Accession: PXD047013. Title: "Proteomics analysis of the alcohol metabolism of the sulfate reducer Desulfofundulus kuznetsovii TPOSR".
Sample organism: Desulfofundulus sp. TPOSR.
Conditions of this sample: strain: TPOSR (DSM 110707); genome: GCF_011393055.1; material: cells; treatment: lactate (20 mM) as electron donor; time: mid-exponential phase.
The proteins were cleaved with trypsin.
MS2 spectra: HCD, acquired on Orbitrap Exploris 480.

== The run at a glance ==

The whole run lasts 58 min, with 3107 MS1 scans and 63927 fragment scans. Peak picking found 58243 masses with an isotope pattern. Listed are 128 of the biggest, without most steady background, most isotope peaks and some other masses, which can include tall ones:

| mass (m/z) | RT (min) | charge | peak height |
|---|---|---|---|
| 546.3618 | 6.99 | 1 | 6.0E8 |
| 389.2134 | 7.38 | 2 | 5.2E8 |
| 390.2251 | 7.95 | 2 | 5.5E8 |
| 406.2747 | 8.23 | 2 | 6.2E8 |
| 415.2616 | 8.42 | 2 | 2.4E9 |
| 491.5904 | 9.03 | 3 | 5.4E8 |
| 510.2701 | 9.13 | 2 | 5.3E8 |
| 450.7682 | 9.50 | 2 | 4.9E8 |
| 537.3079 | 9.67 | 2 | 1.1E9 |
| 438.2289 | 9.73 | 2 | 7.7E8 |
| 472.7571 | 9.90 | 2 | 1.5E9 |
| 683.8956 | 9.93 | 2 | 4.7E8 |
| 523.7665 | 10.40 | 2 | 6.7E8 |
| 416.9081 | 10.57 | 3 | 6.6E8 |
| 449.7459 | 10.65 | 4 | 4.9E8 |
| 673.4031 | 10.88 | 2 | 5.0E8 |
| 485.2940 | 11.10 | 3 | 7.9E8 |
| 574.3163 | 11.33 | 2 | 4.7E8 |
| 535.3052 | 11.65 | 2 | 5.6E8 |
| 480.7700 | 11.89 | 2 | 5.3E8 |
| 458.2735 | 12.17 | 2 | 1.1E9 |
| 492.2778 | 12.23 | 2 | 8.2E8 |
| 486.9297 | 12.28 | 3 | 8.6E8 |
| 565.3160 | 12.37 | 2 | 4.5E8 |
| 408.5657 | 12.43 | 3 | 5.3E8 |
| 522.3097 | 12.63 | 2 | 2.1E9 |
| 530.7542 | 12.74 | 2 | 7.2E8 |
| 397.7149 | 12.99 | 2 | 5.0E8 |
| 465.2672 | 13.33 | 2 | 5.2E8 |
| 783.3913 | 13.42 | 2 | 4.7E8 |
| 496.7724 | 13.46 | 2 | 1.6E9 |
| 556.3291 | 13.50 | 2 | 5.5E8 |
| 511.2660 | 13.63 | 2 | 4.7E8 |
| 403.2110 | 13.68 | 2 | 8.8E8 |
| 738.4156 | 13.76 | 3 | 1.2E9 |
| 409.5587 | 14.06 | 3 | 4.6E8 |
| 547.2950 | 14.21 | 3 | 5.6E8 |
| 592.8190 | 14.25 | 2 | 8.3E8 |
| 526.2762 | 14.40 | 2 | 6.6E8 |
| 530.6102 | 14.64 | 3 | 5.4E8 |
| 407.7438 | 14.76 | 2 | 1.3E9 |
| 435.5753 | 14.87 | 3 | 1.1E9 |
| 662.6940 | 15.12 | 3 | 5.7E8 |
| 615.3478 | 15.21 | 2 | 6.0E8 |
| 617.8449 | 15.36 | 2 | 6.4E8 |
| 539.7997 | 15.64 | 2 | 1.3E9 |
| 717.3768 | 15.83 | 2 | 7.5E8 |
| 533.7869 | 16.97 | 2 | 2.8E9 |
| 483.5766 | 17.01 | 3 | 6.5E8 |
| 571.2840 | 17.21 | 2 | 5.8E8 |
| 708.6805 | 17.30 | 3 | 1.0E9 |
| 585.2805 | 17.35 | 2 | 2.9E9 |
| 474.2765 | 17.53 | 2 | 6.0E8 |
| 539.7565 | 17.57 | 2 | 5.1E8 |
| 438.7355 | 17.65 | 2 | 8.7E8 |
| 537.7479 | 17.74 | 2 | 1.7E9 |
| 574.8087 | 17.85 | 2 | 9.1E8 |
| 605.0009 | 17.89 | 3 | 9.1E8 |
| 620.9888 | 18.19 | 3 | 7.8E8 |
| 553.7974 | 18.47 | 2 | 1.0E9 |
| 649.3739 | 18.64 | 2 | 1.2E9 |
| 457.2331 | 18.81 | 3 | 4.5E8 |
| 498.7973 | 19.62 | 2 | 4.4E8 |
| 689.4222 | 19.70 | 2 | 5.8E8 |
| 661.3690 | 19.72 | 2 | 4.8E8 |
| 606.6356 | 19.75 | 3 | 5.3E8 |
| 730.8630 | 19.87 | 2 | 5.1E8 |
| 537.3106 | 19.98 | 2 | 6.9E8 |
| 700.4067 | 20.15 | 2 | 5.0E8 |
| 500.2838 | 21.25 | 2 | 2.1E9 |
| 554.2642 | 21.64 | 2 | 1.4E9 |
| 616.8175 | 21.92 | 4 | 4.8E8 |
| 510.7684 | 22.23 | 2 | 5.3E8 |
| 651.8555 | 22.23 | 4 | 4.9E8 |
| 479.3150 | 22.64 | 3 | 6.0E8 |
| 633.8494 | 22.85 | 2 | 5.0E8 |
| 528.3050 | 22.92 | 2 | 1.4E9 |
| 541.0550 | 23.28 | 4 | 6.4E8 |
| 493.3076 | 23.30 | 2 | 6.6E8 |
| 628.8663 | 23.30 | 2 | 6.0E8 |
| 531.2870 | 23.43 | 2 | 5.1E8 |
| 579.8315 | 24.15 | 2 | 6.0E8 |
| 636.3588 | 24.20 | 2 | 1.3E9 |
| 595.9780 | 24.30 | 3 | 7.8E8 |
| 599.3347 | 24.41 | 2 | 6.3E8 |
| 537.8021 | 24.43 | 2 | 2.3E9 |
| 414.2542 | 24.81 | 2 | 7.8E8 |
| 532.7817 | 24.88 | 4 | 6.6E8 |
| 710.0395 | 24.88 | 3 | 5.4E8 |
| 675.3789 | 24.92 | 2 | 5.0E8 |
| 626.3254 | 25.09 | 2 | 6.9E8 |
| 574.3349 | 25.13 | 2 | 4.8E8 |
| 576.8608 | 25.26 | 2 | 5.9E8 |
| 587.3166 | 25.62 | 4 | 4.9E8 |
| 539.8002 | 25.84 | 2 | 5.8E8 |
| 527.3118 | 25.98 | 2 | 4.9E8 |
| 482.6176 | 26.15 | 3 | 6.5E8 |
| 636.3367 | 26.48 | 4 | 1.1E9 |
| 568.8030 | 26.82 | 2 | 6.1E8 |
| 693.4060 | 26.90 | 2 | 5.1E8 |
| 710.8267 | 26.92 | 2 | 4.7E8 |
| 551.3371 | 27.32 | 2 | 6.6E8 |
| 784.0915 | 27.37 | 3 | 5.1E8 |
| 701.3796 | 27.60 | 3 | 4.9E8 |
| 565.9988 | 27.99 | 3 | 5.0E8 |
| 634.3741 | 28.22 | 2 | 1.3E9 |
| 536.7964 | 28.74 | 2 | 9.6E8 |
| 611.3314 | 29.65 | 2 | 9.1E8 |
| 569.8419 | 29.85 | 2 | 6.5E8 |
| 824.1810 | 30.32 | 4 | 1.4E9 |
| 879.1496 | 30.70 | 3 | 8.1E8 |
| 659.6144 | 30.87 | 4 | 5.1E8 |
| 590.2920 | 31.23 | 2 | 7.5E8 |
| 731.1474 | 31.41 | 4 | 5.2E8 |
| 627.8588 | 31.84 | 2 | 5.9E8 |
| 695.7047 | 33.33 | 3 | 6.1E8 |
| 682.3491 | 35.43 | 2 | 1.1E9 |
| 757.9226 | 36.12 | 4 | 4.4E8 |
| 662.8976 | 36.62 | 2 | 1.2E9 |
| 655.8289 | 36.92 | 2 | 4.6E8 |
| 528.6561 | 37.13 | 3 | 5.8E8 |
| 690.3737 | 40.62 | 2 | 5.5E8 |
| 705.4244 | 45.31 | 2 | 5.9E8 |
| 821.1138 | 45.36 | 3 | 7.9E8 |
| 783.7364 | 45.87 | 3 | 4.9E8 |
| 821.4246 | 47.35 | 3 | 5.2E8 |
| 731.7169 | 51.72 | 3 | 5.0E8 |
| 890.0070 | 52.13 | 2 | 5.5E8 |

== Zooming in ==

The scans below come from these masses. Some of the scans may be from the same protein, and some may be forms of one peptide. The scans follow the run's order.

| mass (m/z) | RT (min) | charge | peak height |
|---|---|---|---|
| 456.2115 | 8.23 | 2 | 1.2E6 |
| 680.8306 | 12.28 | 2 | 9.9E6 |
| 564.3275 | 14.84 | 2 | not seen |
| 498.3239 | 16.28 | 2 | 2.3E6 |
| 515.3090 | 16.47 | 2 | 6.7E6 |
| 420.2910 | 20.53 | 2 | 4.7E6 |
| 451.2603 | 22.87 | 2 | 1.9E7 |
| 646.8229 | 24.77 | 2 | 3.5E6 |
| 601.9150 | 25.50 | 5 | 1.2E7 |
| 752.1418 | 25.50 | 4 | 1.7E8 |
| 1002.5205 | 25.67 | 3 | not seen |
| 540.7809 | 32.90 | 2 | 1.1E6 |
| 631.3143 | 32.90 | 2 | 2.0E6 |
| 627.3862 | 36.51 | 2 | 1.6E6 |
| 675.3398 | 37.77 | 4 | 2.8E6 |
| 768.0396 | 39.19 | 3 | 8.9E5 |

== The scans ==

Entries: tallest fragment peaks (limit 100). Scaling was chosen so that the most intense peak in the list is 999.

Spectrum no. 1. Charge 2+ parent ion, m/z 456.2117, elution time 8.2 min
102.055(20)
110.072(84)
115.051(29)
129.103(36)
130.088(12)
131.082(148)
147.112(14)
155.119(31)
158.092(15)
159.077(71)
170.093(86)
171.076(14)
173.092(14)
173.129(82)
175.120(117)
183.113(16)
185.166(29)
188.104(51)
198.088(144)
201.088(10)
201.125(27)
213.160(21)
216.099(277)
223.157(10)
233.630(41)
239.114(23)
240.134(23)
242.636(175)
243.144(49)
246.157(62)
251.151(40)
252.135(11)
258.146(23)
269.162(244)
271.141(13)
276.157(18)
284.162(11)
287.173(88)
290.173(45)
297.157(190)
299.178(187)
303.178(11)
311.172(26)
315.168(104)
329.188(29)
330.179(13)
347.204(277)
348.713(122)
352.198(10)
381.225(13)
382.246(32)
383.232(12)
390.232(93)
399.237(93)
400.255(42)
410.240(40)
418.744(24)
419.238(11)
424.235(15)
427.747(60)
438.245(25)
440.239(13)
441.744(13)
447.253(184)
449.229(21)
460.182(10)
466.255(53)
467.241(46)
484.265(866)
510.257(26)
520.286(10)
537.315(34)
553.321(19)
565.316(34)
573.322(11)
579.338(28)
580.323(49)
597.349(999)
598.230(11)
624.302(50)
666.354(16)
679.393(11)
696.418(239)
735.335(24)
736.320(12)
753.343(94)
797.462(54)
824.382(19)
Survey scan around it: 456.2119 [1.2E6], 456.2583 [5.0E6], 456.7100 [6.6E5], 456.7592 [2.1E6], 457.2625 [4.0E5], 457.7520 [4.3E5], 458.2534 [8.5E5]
Identified fragments: nothing assigned
Best match: no peptide assigned

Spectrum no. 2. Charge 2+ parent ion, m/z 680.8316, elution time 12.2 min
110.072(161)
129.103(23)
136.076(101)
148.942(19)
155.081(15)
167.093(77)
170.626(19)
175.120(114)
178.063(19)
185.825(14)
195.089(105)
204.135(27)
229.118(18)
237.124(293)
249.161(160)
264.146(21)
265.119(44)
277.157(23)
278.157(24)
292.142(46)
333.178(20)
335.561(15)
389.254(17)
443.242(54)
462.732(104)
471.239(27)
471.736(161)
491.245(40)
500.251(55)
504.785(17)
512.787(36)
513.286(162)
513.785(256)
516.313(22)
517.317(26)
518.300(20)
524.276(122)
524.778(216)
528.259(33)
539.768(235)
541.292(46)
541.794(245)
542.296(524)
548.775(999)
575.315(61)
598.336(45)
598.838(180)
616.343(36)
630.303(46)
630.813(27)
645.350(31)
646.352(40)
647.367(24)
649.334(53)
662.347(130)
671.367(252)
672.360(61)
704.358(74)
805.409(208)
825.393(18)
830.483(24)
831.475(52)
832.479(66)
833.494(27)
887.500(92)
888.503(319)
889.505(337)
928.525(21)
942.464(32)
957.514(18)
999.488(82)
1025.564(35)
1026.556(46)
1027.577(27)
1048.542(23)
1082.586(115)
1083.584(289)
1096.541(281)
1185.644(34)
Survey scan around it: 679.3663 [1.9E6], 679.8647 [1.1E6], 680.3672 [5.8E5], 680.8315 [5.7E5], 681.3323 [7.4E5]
Identified fragments:
* 175.120 = y1
* 389.254 = y3
* 518.300 = y4
* 575.315 = y5
* 704.358 = y6
* 805.409 = y7
* 942.464 = y8
* 471.736 = y8(2+)
* 999.488 = y9
* 500.251 = y9(2+)
* 1096.541 = y10
* 548.775 = y10(2+)
* 630.303 = y11(2+)
* 265.119 = b2
* 462.732 = y8-18(2+)
* 491.245 = y9-18(2+)
* 539.768 = y10-18(2+)
* 237.124 = a2
* 292.142 = PGH internal
* 110.072 = immonium H
* 136.076 = immonium Y
Best match: TYPGHTEGELTR
Estimated probability: 0.99
Competing matches: none found

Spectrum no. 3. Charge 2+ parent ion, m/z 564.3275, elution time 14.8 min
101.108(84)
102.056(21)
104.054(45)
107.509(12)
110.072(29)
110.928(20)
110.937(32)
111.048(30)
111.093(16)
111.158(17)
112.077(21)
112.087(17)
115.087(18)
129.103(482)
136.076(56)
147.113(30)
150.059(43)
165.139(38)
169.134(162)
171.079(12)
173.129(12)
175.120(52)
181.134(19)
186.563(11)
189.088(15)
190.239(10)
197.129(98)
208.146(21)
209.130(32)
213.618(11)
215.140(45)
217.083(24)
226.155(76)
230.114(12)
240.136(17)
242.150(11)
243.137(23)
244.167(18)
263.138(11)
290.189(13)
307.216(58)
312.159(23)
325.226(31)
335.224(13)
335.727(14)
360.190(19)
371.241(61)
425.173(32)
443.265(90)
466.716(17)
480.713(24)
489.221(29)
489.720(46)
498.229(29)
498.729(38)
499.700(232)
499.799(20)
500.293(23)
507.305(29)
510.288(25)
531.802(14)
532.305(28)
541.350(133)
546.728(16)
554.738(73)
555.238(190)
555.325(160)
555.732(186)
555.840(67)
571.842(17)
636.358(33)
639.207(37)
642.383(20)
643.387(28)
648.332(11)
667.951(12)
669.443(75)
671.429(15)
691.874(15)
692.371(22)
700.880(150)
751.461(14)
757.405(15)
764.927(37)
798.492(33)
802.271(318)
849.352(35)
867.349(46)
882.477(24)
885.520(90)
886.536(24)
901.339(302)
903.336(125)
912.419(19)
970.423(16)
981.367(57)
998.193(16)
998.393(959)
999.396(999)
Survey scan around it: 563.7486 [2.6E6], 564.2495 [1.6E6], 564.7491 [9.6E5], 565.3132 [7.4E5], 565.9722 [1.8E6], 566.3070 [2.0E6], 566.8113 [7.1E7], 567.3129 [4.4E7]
Identified fragments:
* 175.120 = y1
* 371.241 = y3
* 541.350 = y5
* 669.443 = y6
* 335.224 = y6(2+)
* 798.492 = y7
* 885.520 = y8
* 443.265 = y8(2+)
* 499.799 = y9(2+)
* 243.137 = b2
* 757.405 = b7
* 312.159 = b3-18
* 102.056 = a1
* 215.140 = a2
* 555.325 = prec-18(2+)
* 101.108 = immonium K
* 112.087 = immonium R-17
Best match: ELSEKGIPVR
Estimated probability: 0.90
Competing matches: none found

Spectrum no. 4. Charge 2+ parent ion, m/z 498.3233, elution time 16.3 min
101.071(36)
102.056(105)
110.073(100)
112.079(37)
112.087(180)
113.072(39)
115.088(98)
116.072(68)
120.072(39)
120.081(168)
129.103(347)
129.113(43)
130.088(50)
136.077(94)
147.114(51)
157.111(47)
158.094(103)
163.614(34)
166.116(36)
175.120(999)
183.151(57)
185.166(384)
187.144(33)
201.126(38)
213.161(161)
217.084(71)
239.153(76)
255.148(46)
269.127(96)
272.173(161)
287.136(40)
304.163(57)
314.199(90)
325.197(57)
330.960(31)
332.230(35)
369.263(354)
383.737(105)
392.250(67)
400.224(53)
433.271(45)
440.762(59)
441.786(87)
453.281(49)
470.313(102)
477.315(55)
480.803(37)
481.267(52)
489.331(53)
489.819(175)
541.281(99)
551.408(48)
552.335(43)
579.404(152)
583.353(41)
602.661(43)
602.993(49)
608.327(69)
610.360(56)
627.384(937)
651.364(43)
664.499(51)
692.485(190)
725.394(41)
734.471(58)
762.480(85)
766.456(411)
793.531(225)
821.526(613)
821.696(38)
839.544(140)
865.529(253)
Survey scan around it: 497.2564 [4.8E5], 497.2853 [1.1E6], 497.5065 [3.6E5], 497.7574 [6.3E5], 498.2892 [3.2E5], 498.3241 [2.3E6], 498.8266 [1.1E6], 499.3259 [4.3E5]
Identified fragments:
* 175.120 = y1
* 304.163 = y2
* 627.384 = y5
* 314.199 = y5(2+)
* 392.250 = y6(2+)
* 441.786 = y7(2+)
* 213.161 = b2
* 369.263 = b3
* 579.404 = b5
* 692.485 = b6
* 821.526 = b7
* 157.111 = y1-18
* 158.094 = y1-17
* 287.136 = y2-17
* 400.224 = y3-17
* 610.360 = y5-17
* 766.456 = y6-17
* 383.737 = y6-17(2+)
* 865.529 = y7-17
* 433.271 = y7-17(2+)
* 185.166 = a2
* 551.408 = a5
* 793.531 = a7
* 489.819 = prec-17(2+)
* 102.056 = immonium E
* 112.087 = immonium R-17
* 129.113 = immonium R
Best match: IVRPLLER
Estimated probability: 0.99
Competing matches: none found

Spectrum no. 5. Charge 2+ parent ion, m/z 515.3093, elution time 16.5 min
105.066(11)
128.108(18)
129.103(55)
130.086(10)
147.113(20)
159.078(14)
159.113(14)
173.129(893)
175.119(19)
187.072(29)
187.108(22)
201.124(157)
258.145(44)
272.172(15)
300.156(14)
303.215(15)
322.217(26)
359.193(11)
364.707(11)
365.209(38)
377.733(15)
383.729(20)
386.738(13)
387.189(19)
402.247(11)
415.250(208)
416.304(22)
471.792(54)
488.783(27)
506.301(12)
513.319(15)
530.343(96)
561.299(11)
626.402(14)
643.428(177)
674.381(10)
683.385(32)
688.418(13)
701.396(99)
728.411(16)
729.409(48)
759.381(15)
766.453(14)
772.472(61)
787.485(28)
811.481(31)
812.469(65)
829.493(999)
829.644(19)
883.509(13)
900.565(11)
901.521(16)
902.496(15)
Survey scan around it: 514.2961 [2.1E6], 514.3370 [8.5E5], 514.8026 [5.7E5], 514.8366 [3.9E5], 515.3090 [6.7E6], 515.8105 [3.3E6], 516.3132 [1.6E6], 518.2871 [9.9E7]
Identified fragments:
* 147.113 = y1
* 303.215 = y2
* 416.304 = y3
* 530.343 = y4
* 643.428 = y5
* 322.217 = y5(2+)
* 772.472 = y6
* 386.738 = y6(2+)
* 829.493 = y7
* 415.250 = y7(2+)
* 471.792 = y8(2+)
* 201.124 = b2
* 258.145 = b3
* 387.189 = b4
* 883.509 = b8
* 129.103 = y1-18
* 130.086 = y1-17
* 513.319 = y4-17
* 626.402 = y5-17
* 377.733 = y6-18(2+)
* 811.481 = y7-18
* 812.469 = y7-17
* 173.129 = a2
* 359.193 = a4
* 506.301 = prec-18(2+)
* 159.078 = GE-28 internal
* 187.072 = GE internal
* 300.156 = IGE internal
Best match: SIGELNLRK
Estimated probability: 0.99
Competing matches: none found

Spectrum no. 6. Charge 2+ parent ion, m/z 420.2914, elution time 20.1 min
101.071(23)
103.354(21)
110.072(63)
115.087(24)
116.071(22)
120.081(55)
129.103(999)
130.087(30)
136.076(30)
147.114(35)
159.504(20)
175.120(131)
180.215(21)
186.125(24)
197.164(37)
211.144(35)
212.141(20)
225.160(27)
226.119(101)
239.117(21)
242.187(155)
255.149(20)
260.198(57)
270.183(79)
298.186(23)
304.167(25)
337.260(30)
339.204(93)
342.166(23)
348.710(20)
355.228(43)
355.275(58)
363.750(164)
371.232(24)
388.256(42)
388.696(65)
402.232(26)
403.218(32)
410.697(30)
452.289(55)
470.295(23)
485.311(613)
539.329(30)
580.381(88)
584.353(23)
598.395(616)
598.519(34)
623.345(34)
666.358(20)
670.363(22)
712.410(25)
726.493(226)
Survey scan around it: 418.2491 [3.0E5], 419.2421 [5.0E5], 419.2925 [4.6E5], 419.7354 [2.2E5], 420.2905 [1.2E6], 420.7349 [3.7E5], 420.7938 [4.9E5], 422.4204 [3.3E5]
Identified fragments: nothing assigned
Best match: none found

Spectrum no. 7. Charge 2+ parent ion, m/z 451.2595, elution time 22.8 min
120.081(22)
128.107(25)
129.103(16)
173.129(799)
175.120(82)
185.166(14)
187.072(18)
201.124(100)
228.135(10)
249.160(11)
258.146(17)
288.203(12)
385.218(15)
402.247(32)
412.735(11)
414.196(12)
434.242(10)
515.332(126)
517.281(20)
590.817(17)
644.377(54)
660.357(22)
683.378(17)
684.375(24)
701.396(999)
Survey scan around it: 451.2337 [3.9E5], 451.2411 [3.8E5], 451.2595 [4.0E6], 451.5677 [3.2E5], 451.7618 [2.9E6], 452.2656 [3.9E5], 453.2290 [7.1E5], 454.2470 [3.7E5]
Compared with scan 5, this peptide measures about 128.10 Da lighter. The peaks in common include that scan's b2 and b3. Moved by the same mass: that scan's y2 to 175.120 (y1 here), y3 to 288.203 (y2 here), y4 to 402.247 (y3 here), y5 to 515.332 (y4 here), y6 to 644.377 (y5 here).
Identified fragments:
* 175.120 = y1
* 288.203 = y2
* 402.247 = y3
* 515.332 = y4
* 644.377 = y5
* 701.396 = y6
* 201.124 = b2
* 258.146 = b3
* 385.218 = y3-17
* 684.375 = y6-17
* 173.129 = a2
* 187.072 = GE internal
* 228.135 = LN internal
Best match: SIGELNLR
Estimated probability: 0.99
Competing matches: none found

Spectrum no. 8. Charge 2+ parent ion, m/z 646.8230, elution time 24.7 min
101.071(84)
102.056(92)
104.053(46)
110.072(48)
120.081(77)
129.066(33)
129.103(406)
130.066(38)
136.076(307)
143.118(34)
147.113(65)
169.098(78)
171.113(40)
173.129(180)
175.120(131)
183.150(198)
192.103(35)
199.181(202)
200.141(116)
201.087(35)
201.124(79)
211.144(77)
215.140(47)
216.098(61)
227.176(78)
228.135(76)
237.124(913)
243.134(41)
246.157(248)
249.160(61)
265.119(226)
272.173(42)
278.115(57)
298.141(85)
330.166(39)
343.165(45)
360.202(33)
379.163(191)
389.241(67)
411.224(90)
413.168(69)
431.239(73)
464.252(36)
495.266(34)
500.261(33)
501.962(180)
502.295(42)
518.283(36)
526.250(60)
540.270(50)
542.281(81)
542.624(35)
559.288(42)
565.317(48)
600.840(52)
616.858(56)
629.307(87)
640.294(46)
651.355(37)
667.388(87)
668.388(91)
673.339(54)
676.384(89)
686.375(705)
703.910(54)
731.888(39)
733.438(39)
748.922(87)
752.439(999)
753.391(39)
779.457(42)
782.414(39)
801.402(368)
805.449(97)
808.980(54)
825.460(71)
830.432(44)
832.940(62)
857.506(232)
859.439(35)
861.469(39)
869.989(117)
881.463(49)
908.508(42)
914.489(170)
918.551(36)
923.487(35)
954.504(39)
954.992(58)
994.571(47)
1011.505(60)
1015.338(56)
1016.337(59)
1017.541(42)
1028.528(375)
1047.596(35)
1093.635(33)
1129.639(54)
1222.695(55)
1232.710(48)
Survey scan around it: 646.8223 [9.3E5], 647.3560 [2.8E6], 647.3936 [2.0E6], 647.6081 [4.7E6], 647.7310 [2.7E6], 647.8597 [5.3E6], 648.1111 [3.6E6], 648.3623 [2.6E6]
Identified fragments:
* 147.113 = y1
* 389.241 = y3
* 518.283 = y4
* 686.375 = y6
* 801.402 = y7
* 914.489 = y8
* 1028.528 = y9
* 265.119 = b2
* 379.163 = b3
* 129.103 = y1-18
* 1011.505 = y9-17
* 237.124 = a2
* 298.141 = PAE internal
* 343.165 = NID internal
* 411.224 = PAEI internal
* 413.168 = DPAE internal
* 540.270 = PAEIE internal
* 102.056 = immonium E
* 136.076 = immonium Y
Best match: TYNIDPAEIEK
Estimated probability: 0.99
Competing matches: none found

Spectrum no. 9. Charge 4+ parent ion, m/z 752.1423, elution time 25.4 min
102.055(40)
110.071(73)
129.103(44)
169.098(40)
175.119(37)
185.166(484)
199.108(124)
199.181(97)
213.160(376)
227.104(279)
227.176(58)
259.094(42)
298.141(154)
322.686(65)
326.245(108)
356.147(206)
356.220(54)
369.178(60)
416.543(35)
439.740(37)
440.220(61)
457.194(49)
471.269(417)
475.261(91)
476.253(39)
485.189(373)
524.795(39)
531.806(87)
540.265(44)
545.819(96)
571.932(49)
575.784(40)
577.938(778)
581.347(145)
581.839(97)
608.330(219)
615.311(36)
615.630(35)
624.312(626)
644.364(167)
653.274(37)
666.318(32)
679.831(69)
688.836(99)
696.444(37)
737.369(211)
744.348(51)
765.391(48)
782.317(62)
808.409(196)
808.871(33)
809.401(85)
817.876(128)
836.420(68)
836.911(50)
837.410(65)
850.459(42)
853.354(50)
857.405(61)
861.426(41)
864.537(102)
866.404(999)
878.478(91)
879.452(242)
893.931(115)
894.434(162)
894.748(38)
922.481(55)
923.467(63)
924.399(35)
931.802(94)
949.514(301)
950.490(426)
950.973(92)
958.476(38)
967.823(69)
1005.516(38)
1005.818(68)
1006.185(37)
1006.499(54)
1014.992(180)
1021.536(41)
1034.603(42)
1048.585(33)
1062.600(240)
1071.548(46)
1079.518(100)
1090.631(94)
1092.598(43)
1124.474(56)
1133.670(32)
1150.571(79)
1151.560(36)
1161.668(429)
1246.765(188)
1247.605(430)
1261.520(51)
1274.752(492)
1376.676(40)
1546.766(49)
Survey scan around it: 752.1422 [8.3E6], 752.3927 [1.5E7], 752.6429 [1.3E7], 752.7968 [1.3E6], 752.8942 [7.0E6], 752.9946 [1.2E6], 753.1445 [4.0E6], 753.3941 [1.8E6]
Identified fragments:
* 175.119 = y1
* 471.269 = y5
* 608.330 = y6
* 737.369 = y7
* 808.409 = y8
* 879.452 = y9
* 950.490 = y10
* 1079.518 = y11
* 540.265 = y11(2+)
* 1150.571 = y12
* 575.784 = y12(2+)
* 1247.605 = y13
* 624.312 = y13(2+)
* 416.543 = y13(3+)
* 1376.676 = y14
* 688.836 = y14(2+)
* 817.876 = y16(2+)
* 866.404 = y17(2+)
* 577.938 = y17(3+)
* 615.630 = y18(3+)
* 931.802 = y27(3+)
* 213.160 = b2
* 326.245 = b3
* 696.444 = b6
* 864.537 = b8
* 1090.631 = b10
* 545.819 = b10(2+)
* 1161.668 = b11
* 1274.752 = b12
* 861.426 = y9-18
* 615.311 = y13-18(2+)
* 679.831 = y14-18(2+)
* 744.348 = y15-18(2+)
* 808.871 = y16-18(2+)
* 857.405 = y17-18(2+)
* 185.166 = a2
* 1133.670 = a11
* 169.098 = PA internal
* 199.108 = PE-28 internal
* 227.104 = PE internal
* 259.094 = EE internal
* 298.141 = APE internal
* 356.147 = PEE internal
* 369.178 = APEA internal
* 485.189 = PEEE internal
* 102.055 = immonium E
* 110.071 = immonium H
Best match: LVLVDRPAPEALPEEEPAEAAAEHPAGAR
Estimated probability: 0.75
Competing matches: other, probability 0.25

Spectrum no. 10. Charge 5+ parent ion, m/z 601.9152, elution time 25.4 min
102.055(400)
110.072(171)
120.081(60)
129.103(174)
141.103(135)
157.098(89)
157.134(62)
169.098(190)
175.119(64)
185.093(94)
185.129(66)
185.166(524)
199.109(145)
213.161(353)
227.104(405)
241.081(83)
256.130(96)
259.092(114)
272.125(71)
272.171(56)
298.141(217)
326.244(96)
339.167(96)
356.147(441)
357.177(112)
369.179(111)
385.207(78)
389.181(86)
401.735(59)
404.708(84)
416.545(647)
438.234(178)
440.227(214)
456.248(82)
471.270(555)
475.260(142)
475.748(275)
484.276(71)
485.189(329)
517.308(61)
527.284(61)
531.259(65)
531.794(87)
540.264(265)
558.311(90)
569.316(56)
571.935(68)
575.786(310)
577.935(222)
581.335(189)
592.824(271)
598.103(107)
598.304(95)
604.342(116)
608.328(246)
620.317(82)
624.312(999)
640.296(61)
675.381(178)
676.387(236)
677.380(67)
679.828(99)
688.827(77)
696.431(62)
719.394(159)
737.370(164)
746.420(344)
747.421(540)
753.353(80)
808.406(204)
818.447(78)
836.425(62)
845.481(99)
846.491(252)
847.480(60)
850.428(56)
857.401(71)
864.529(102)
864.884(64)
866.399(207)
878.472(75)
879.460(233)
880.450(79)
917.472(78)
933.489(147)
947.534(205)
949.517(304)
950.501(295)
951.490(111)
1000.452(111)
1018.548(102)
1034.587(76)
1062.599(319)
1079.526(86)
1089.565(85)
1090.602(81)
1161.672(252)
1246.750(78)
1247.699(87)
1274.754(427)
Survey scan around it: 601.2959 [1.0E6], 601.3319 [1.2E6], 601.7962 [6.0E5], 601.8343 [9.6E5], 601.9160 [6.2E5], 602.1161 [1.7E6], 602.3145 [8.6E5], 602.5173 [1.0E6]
Identified fragments:
* 175.119 = y1
* 471.270 = y5
* 608.328 = y6
* 737.370 = y7
* 808.406 = y8
* 404.708 = y8(2+)
* 440.227 = y9(2+)
* 475.748 = y10(2+)
* 1079.526 = y11
* 540.264 = y11(2+)
* 575.786 = y12(2+)
* 624.312 = y13(2+)
* 416.545 = y13(3+)
* 688.827 = y14(2+)
* 753.353 = y15(2+)
* 866.399 = y17(2+)
* 577.935 = y17(3+)
* 213.161 = b2
* 326.244 = b3
* 864.529 = b8
* 1161.672 = b11
* 581.335 = b11(2+)
* 1274.754 = b12
* 531.259 = y11-18(2+)
* 679.828 = y14-18(2+)
* 857.401 = y17-18(2+)
* 185.166 = a2
* 1246.750 = a12
* 598.304 = prec-18(5+)
* 141.103 = PA-28 internal
* 157.134 = AL-28 internal
* 169.098 = PA internal
* 185.129 = AL internal
* 199.109 = PE-28 internal
* 227.104 = PE internal
* 241.081 = EE-18 internal
* 259.092 = EE internal
* 272.125 = AEA internal
* 298.141 = APE internal
* 356.147 = PEE internal
* 369.179 = APEA internal
* 485.189 = PEEE internal
* 102.055 = immonium E
* 110.072 = immonium H
Best match: LVLVDRPAPEALPEEEPAEAAAEHPAGAR
Estimated probability: 0.75
Competing matches: other, probability 0.25

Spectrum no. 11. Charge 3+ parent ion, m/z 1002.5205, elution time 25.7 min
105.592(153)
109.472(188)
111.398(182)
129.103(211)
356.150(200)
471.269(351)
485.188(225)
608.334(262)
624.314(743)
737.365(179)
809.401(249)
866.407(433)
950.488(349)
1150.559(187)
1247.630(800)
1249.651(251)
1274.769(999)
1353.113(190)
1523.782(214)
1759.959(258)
Identified fragments:
* 471.269 = y5
* 608.334 = y6
* 737.365 = y7
* 950.488 = y10
* 1150.559 = y12
* 1247.630 = y13
* 624.314 = y13(2+)
* 866.407 = y17(2+)
* 1274.769 = b12
* 356.150 = PEE internal
* 485.188 = PEEE internal
Best match: LVLVDRPAPEALPEEEPAEAAAEHPAGAR
Estimated probability: 0.40
Competing matches: other, probability 0.60

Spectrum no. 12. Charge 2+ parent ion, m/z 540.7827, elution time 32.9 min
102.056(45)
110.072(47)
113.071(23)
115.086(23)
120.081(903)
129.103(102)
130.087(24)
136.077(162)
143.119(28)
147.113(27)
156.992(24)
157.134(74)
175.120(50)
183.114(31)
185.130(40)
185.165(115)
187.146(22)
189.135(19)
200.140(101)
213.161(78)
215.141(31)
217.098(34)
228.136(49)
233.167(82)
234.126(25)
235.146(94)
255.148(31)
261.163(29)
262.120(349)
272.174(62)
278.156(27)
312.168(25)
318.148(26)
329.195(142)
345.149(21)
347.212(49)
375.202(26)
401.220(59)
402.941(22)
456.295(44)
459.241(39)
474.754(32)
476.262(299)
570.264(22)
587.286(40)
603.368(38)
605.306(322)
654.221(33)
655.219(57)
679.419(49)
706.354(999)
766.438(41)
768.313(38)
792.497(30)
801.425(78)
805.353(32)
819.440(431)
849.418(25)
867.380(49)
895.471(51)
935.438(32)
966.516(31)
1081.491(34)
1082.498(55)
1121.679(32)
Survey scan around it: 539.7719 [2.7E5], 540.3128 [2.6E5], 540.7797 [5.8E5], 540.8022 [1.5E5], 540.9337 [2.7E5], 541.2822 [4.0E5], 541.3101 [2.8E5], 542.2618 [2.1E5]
Identified fragments:
* 175.120 = y1
* 272.174 = y2
* 329.195 = y3
* 476.262 = y4
* 605.306 = y5
* 706.354 = y6
* 819.440 = y7
* 966.516 = y8
* 262.120 = b3
* 375.202 = b4
* 255.148 = y2-17
* 312.168 = y3-17
* 459.241 = y4-17
* 801.425 = y7-18
* 401.220 = y7-18(2+)
* 474.754 = y8-18(2+)
* 587.286 = b6-18
* 234.126 = a3
* 347.212 = a4
* 187.146 = LT-28 internal
* 215.141 = LT internal
* 233.167 = FL-28 internal
* 261.163 = FL internal
* 102.056 = immonium E
* 120.081 = immonium F
Best match: GGFLTEFGPR
Estimated probability: 0.90
Competing matches: none found

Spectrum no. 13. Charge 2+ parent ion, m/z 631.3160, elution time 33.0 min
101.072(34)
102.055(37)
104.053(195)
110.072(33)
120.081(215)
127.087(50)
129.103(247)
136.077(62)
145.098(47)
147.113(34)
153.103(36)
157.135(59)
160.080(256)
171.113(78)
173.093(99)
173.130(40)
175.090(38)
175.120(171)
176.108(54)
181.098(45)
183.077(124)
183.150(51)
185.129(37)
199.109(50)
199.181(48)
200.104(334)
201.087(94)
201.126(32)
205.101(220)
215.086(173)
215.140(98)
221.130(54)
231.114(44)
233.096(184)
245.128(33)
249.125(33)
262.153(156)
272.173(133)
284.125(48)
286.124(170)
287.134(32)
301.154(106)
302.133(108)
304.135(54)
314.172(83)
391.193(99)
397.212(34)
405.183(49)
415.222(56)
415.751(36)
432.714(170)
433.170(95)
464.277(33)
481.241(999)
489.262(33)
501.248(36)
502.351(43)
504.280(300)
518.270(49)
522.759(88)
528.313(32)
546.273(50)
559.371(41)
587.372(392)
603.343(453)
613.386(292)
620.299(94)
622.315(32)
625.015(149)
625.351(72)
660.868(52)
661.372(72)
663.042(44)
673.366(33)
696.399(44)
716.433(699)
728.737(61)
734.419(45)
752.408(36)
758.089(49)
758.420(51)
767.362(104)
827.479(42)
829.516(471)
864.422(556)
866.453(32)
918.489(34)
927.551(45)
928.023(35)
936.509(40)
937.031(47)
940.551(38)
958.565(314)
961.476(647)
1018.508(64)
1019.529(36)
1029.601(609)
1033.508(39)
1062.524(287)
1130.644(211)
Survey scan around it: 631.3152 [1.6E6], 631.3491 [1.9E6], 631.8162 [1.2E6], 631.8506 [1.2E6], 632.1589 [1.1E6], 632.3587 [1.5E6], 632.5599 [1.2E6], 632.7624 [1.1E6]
Identified fragments:
* 175.120 = y1
* 489.262 = y4
* 620.299 = y5
* 767.362 = y6
* 864.422 = y7
* 432.714 = y7(2+)
* 961.476 = y8
* 481.241 = y8(2+)
* 1062.524 = y9
* 200.104 = b2
* 301.154 = b3
* 522.759 = y9-18(2+)
* 183.077 = b2-17
* 284.125 = b3-17
* 622.315 = prec-18(2+)
* 101.072 = immonium Q
* 104.053 = immonium M
* 120.081 = immonium F
Best match: AQTPPFMAGWR
Estimated probability: 0.99
Competing matches: none found

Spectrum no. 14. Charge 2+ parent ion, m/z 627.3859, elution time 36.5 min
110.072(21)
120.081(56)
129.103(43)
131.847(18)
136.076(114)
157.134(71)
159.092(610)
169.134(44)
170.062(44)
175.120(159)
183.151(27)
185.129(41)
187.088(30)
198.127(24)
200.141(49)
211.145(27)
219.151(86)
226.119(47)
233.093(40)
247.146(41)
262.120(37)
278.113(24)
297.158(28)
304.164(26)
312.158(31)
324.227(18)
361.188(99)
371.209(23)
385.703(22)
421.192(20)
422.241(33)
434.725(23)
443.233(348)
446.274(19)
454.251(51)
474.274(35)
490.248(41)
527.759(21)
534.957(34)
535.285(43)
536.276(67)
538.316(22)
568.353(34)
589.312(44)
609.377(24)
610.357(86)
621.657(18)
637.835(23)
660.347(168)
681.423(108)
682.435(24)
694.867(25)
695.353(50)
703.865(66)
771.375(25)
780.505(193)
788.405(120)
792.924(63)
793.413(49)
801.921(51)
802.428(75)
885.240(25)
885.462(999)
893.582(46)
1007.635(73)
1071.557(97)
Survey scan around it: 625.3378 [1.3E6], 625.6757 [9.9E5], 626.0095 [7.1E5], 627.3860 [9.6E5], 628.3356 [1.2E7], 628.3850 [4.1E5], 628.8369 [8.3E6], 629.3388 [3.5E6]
Identified fragments: nothing assigned
Best match: unknown

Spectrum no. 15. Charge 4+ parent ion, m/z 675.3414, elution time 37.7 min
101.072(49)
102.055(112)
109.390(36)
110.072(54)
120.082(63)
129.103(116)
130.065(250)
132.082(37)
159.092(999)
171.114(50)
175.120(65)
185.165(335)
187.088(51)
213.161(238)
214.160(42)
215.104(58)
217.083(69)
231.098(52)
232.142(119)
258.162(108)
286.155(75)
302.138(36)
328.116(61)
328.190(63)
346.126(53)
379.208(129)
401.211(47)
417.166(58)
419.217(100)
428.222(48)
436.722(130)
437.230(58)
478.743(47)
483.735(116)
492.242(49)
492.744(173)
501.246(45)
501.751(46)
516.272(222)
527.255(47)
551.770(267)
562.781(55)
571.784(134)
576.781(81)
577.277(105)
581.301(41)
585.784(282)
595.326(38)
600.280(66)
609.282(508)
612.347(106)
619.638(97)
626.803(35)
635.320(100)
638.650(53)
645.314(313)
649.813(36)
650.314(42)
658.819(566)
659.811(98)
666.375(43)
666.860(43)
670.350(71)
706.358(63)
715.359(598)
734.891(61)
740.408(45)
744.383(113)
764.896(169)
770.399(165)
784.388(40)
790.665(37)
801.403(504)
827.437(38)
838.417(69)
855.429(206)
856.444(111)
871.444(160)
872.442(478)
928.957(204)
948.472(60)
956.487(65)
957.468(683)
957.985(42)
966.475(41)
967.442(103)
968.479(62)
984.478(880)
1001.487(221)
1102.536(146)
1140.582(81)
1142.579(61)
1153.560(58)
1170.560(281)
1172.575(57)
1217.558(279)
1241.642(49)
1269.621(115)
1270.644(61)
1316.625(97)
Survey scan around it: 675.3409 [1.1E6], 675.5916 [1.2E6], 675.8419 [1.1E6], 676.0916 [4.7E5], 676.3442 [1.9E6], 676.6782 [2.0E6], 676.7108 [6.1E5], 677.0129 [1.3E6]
Identified fragments:
* 175.120 = y1
* 232.142 = y2
* 379.208 = y3
* 516.272 = y4
* 645.314 = y5
* 744.383 = y6
* 801.403 = y7
* 401.211 = y7(2+)
* 872.442 = y8
* 436.722 = y8(2+)
* 1001.487 = y9
* 501.246 = y9(2+)
* 1102.536 = y10
* 551.770 = y10(2+)
* 1217.558 = y11
* 609.282 = y11(2+)
* 1316.625 = y12
* 658.819 = y12(2+)
* 715.359 = y13(2+)
* 764.896 = y14(2+)
* 612.347 = b5
* 740.408 = b6
* 855.429 = b7
* 428.222 = b7(2+)
* 984.478 = b8
* 492.744 = b8(2+)
* 1170.560 = b9
* 585.784 = b9(2+)
* 1269.621 = b10
* 635.320 = b10(2+)
* 492.242 = y9-18(2+)
* 600.280 = y11-18(2+)
* 649.813 = y12-18(2+)
* 706.358 = y13-18(2+)
* 595.326 = b5-17
* 838.417 = b7-17
* 419.217 = b7-18(2+)
* 966.475 = b8-18
* 967.442 = b8-17
* 483.735 = b8-18(2+)
* 576.781 = b9-18(2+)
* 577.277 = b9-17(2+)
* 626.803 = b10-17(2+)
* 101.072 = a1
* 827.437 = a7
* 956.487 = a8
* 1241.642 = a10
* 185.165 = VL-28 internal
* 213.161 = VL internal
* 215.104 = VD internal
* 217.083 = DT internal
* 231.098 = TE internal
* 258.162 = WV-28 internal
* 286.155 = WV internal
* 302.138 = TEA internal
* 328.116 = DTE-18 internal
* 328.190 = LVD internal
* 346.126 = DTE internal
* 417.166 = DTEA internal
* 102.055 = immonium E
* 110.072 = immonium H
* 120.082 = immonium F
* 159.092 = immonium W
* 501.751 = y9(2+) isotope
* 650.314 = y12-18(2+) isotope
Best match: QLRVDQDEWVLVDTEAGVEHFGR
Estimated probability: 0.99
Competing matches: none found

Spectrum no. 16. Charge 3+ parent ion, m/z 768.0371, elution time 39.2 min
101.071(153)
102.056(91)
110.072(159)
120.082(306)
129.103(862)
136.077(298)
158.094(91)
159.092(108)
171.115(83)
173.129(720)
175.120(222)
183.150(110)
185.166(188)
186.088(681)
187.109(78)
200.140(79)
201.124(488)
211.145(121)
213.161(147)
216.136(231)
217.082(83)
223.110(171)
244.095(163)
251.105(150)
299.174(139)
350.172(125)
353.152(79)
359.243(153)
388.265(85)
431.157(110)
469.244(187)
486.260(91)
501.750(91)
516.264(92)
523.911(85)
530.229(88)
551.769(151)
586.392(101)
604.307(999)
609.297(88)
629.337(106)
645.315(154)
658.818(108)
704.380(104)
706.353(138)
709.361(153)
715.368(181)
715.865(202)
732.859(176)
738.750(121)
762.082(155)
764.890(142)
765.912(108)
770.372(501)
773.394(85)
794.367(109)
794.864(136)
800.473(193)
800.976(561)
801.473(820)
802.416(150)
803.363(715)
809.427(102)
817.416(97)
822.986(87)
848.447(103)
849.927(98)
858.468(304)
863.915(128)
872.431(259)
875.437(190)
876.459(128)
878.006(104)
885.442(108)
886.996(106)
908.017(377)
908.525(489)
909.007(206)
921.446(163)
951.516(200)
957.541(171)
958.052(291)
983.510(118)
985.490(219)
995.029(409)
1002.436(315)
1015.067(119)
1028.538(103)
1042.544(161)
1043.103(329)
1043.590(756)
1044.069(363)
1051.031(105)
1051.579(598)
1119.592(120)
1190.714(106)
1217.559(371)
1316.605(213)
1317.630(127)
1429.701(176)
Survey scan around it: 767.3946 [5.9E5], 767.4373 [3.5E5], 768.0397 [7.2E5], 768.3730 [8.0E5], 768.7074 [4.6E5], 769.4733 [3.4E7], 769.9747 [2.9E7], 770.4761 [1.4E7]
Identified fragments:
* 175.120 = y1
* 516.264 = y4
* 645.315 = y5
* 872.431 = y8
* 551.769 = y10(2+)
* 1217.559 = y11
* 1316.605 = y12
* 658.818 = y12(2+)
* 1429.701 = y13
* 715.368 = y13(2+)
* 764.890 = y14(2+)
* 158.094 = y1-17
* 706.353 = y13-18(2+)
* 187.109 = a2
* 101.071 = immonium Q
* 102.056 = immonium E
* 110.072 = immonium H
* 120.082 = immonium F
* 159.092 = immonium W
* 715.865 = y13(2+) isotope
Best match: VDQDEWVLVDTEAGVEHFGR selected as M+1
Estimated probability: 0.90
Competing matches: none found

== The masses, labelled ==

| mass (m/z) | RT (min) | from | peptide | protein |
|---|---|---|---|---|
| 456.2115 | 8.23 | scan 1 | unlabelled | - |
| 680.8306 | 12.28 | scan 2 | TYPGHTEGELTR | rnc |
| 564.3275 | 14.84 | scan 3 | ELSEKGIPVR | CO dehydrogenase maturation factor (A0A1M6CSX7) |
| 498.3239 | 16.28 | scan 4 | IVRPLLER | GntR family transcriptional regulator (A0A1M6KZK0) |
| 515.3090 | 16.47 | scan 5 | SIGELNLRK | Potassium/proton antiporter regulatory subunit, CPA2 family (TC 2.A.37.5.2) (A0A1M6BIJ7) |
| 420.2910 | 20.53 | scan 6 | unlabelled | - |
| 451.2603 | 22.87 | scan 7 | SIGELNLR | Potassium/proton antiporter regulatory subunit, CPA2 family (TC 2.A.37.5.2) (A0A1M6BIJ7) |
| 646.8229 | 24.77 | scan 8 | TYNIDPAEIEK | UDP-4-amino-4,6-dideoxy-N-acetyl-beta-L-altrosamine transaminase (A0A1M6FXZ9) |
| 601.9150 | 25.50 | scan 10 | LVLVDRPAPEALPEEEPAEAAAEHPAGAR (uncertain) | - |
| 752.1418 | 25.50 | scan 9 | LVLVDRPAPEALPEEEPAEAAAEHPAGAR (uncertain) | - |
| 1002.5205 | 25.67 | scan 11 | LVLVDRPAPEALPEEEPAEAAAEHPAGAR (only a guess) | - |
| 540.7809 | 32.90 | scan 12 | GGFLTEFGPR | GntR family transcriptional regulator (A0A1M6KZK0) |
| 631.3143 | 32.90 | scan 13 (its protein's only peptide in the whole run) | AQTPPFMAGWR | DNA polymerase III subunit delta (A0A1M6AC07) (rests on one peptide) |
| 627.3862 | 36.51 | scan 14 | unlabelled | - |
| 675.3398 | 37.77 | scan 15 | QLRVDQDEWVLVDTEAGVEHFGR | CO dehydrogenase maturation factor (A0A1M6CSX7) |
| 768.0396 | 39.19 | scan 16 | VDQDEWVLVDTEAGVEHFGR selected as M+1 | CO dehydrogenase maturation factor (A0A1M6CSX7) |

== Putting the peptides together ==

- Scans 3, 15 and 16: 3 peptides of CO dehydrogenase maturation factor (SAMN02745219_00750, A0A1M6CSX7, Desulfofundulus thermosubterraneus). These scans cover residues 134-156 and 211-220 of its 257 residues.
- Scans 4 and 12: 2 peptides of GntR family transcriptional regulator (SAMN02745219_03013, A0A1M6KZK0, Desulfofundulus thermosubterraneus). These scans cover residues 70-77 and 82-91 of its 243 residues.
- Scans 5 and 7: 2 peptides of Potassium/proton antiporter regulatory subunit, CPA2 family (TC 2.A.37.5.2) (SAMN02745219_00399, A0A1M6BIJ7, Desulfofundulus thermosubterraneus). These scans cover residues 103-111 of its 174 residues.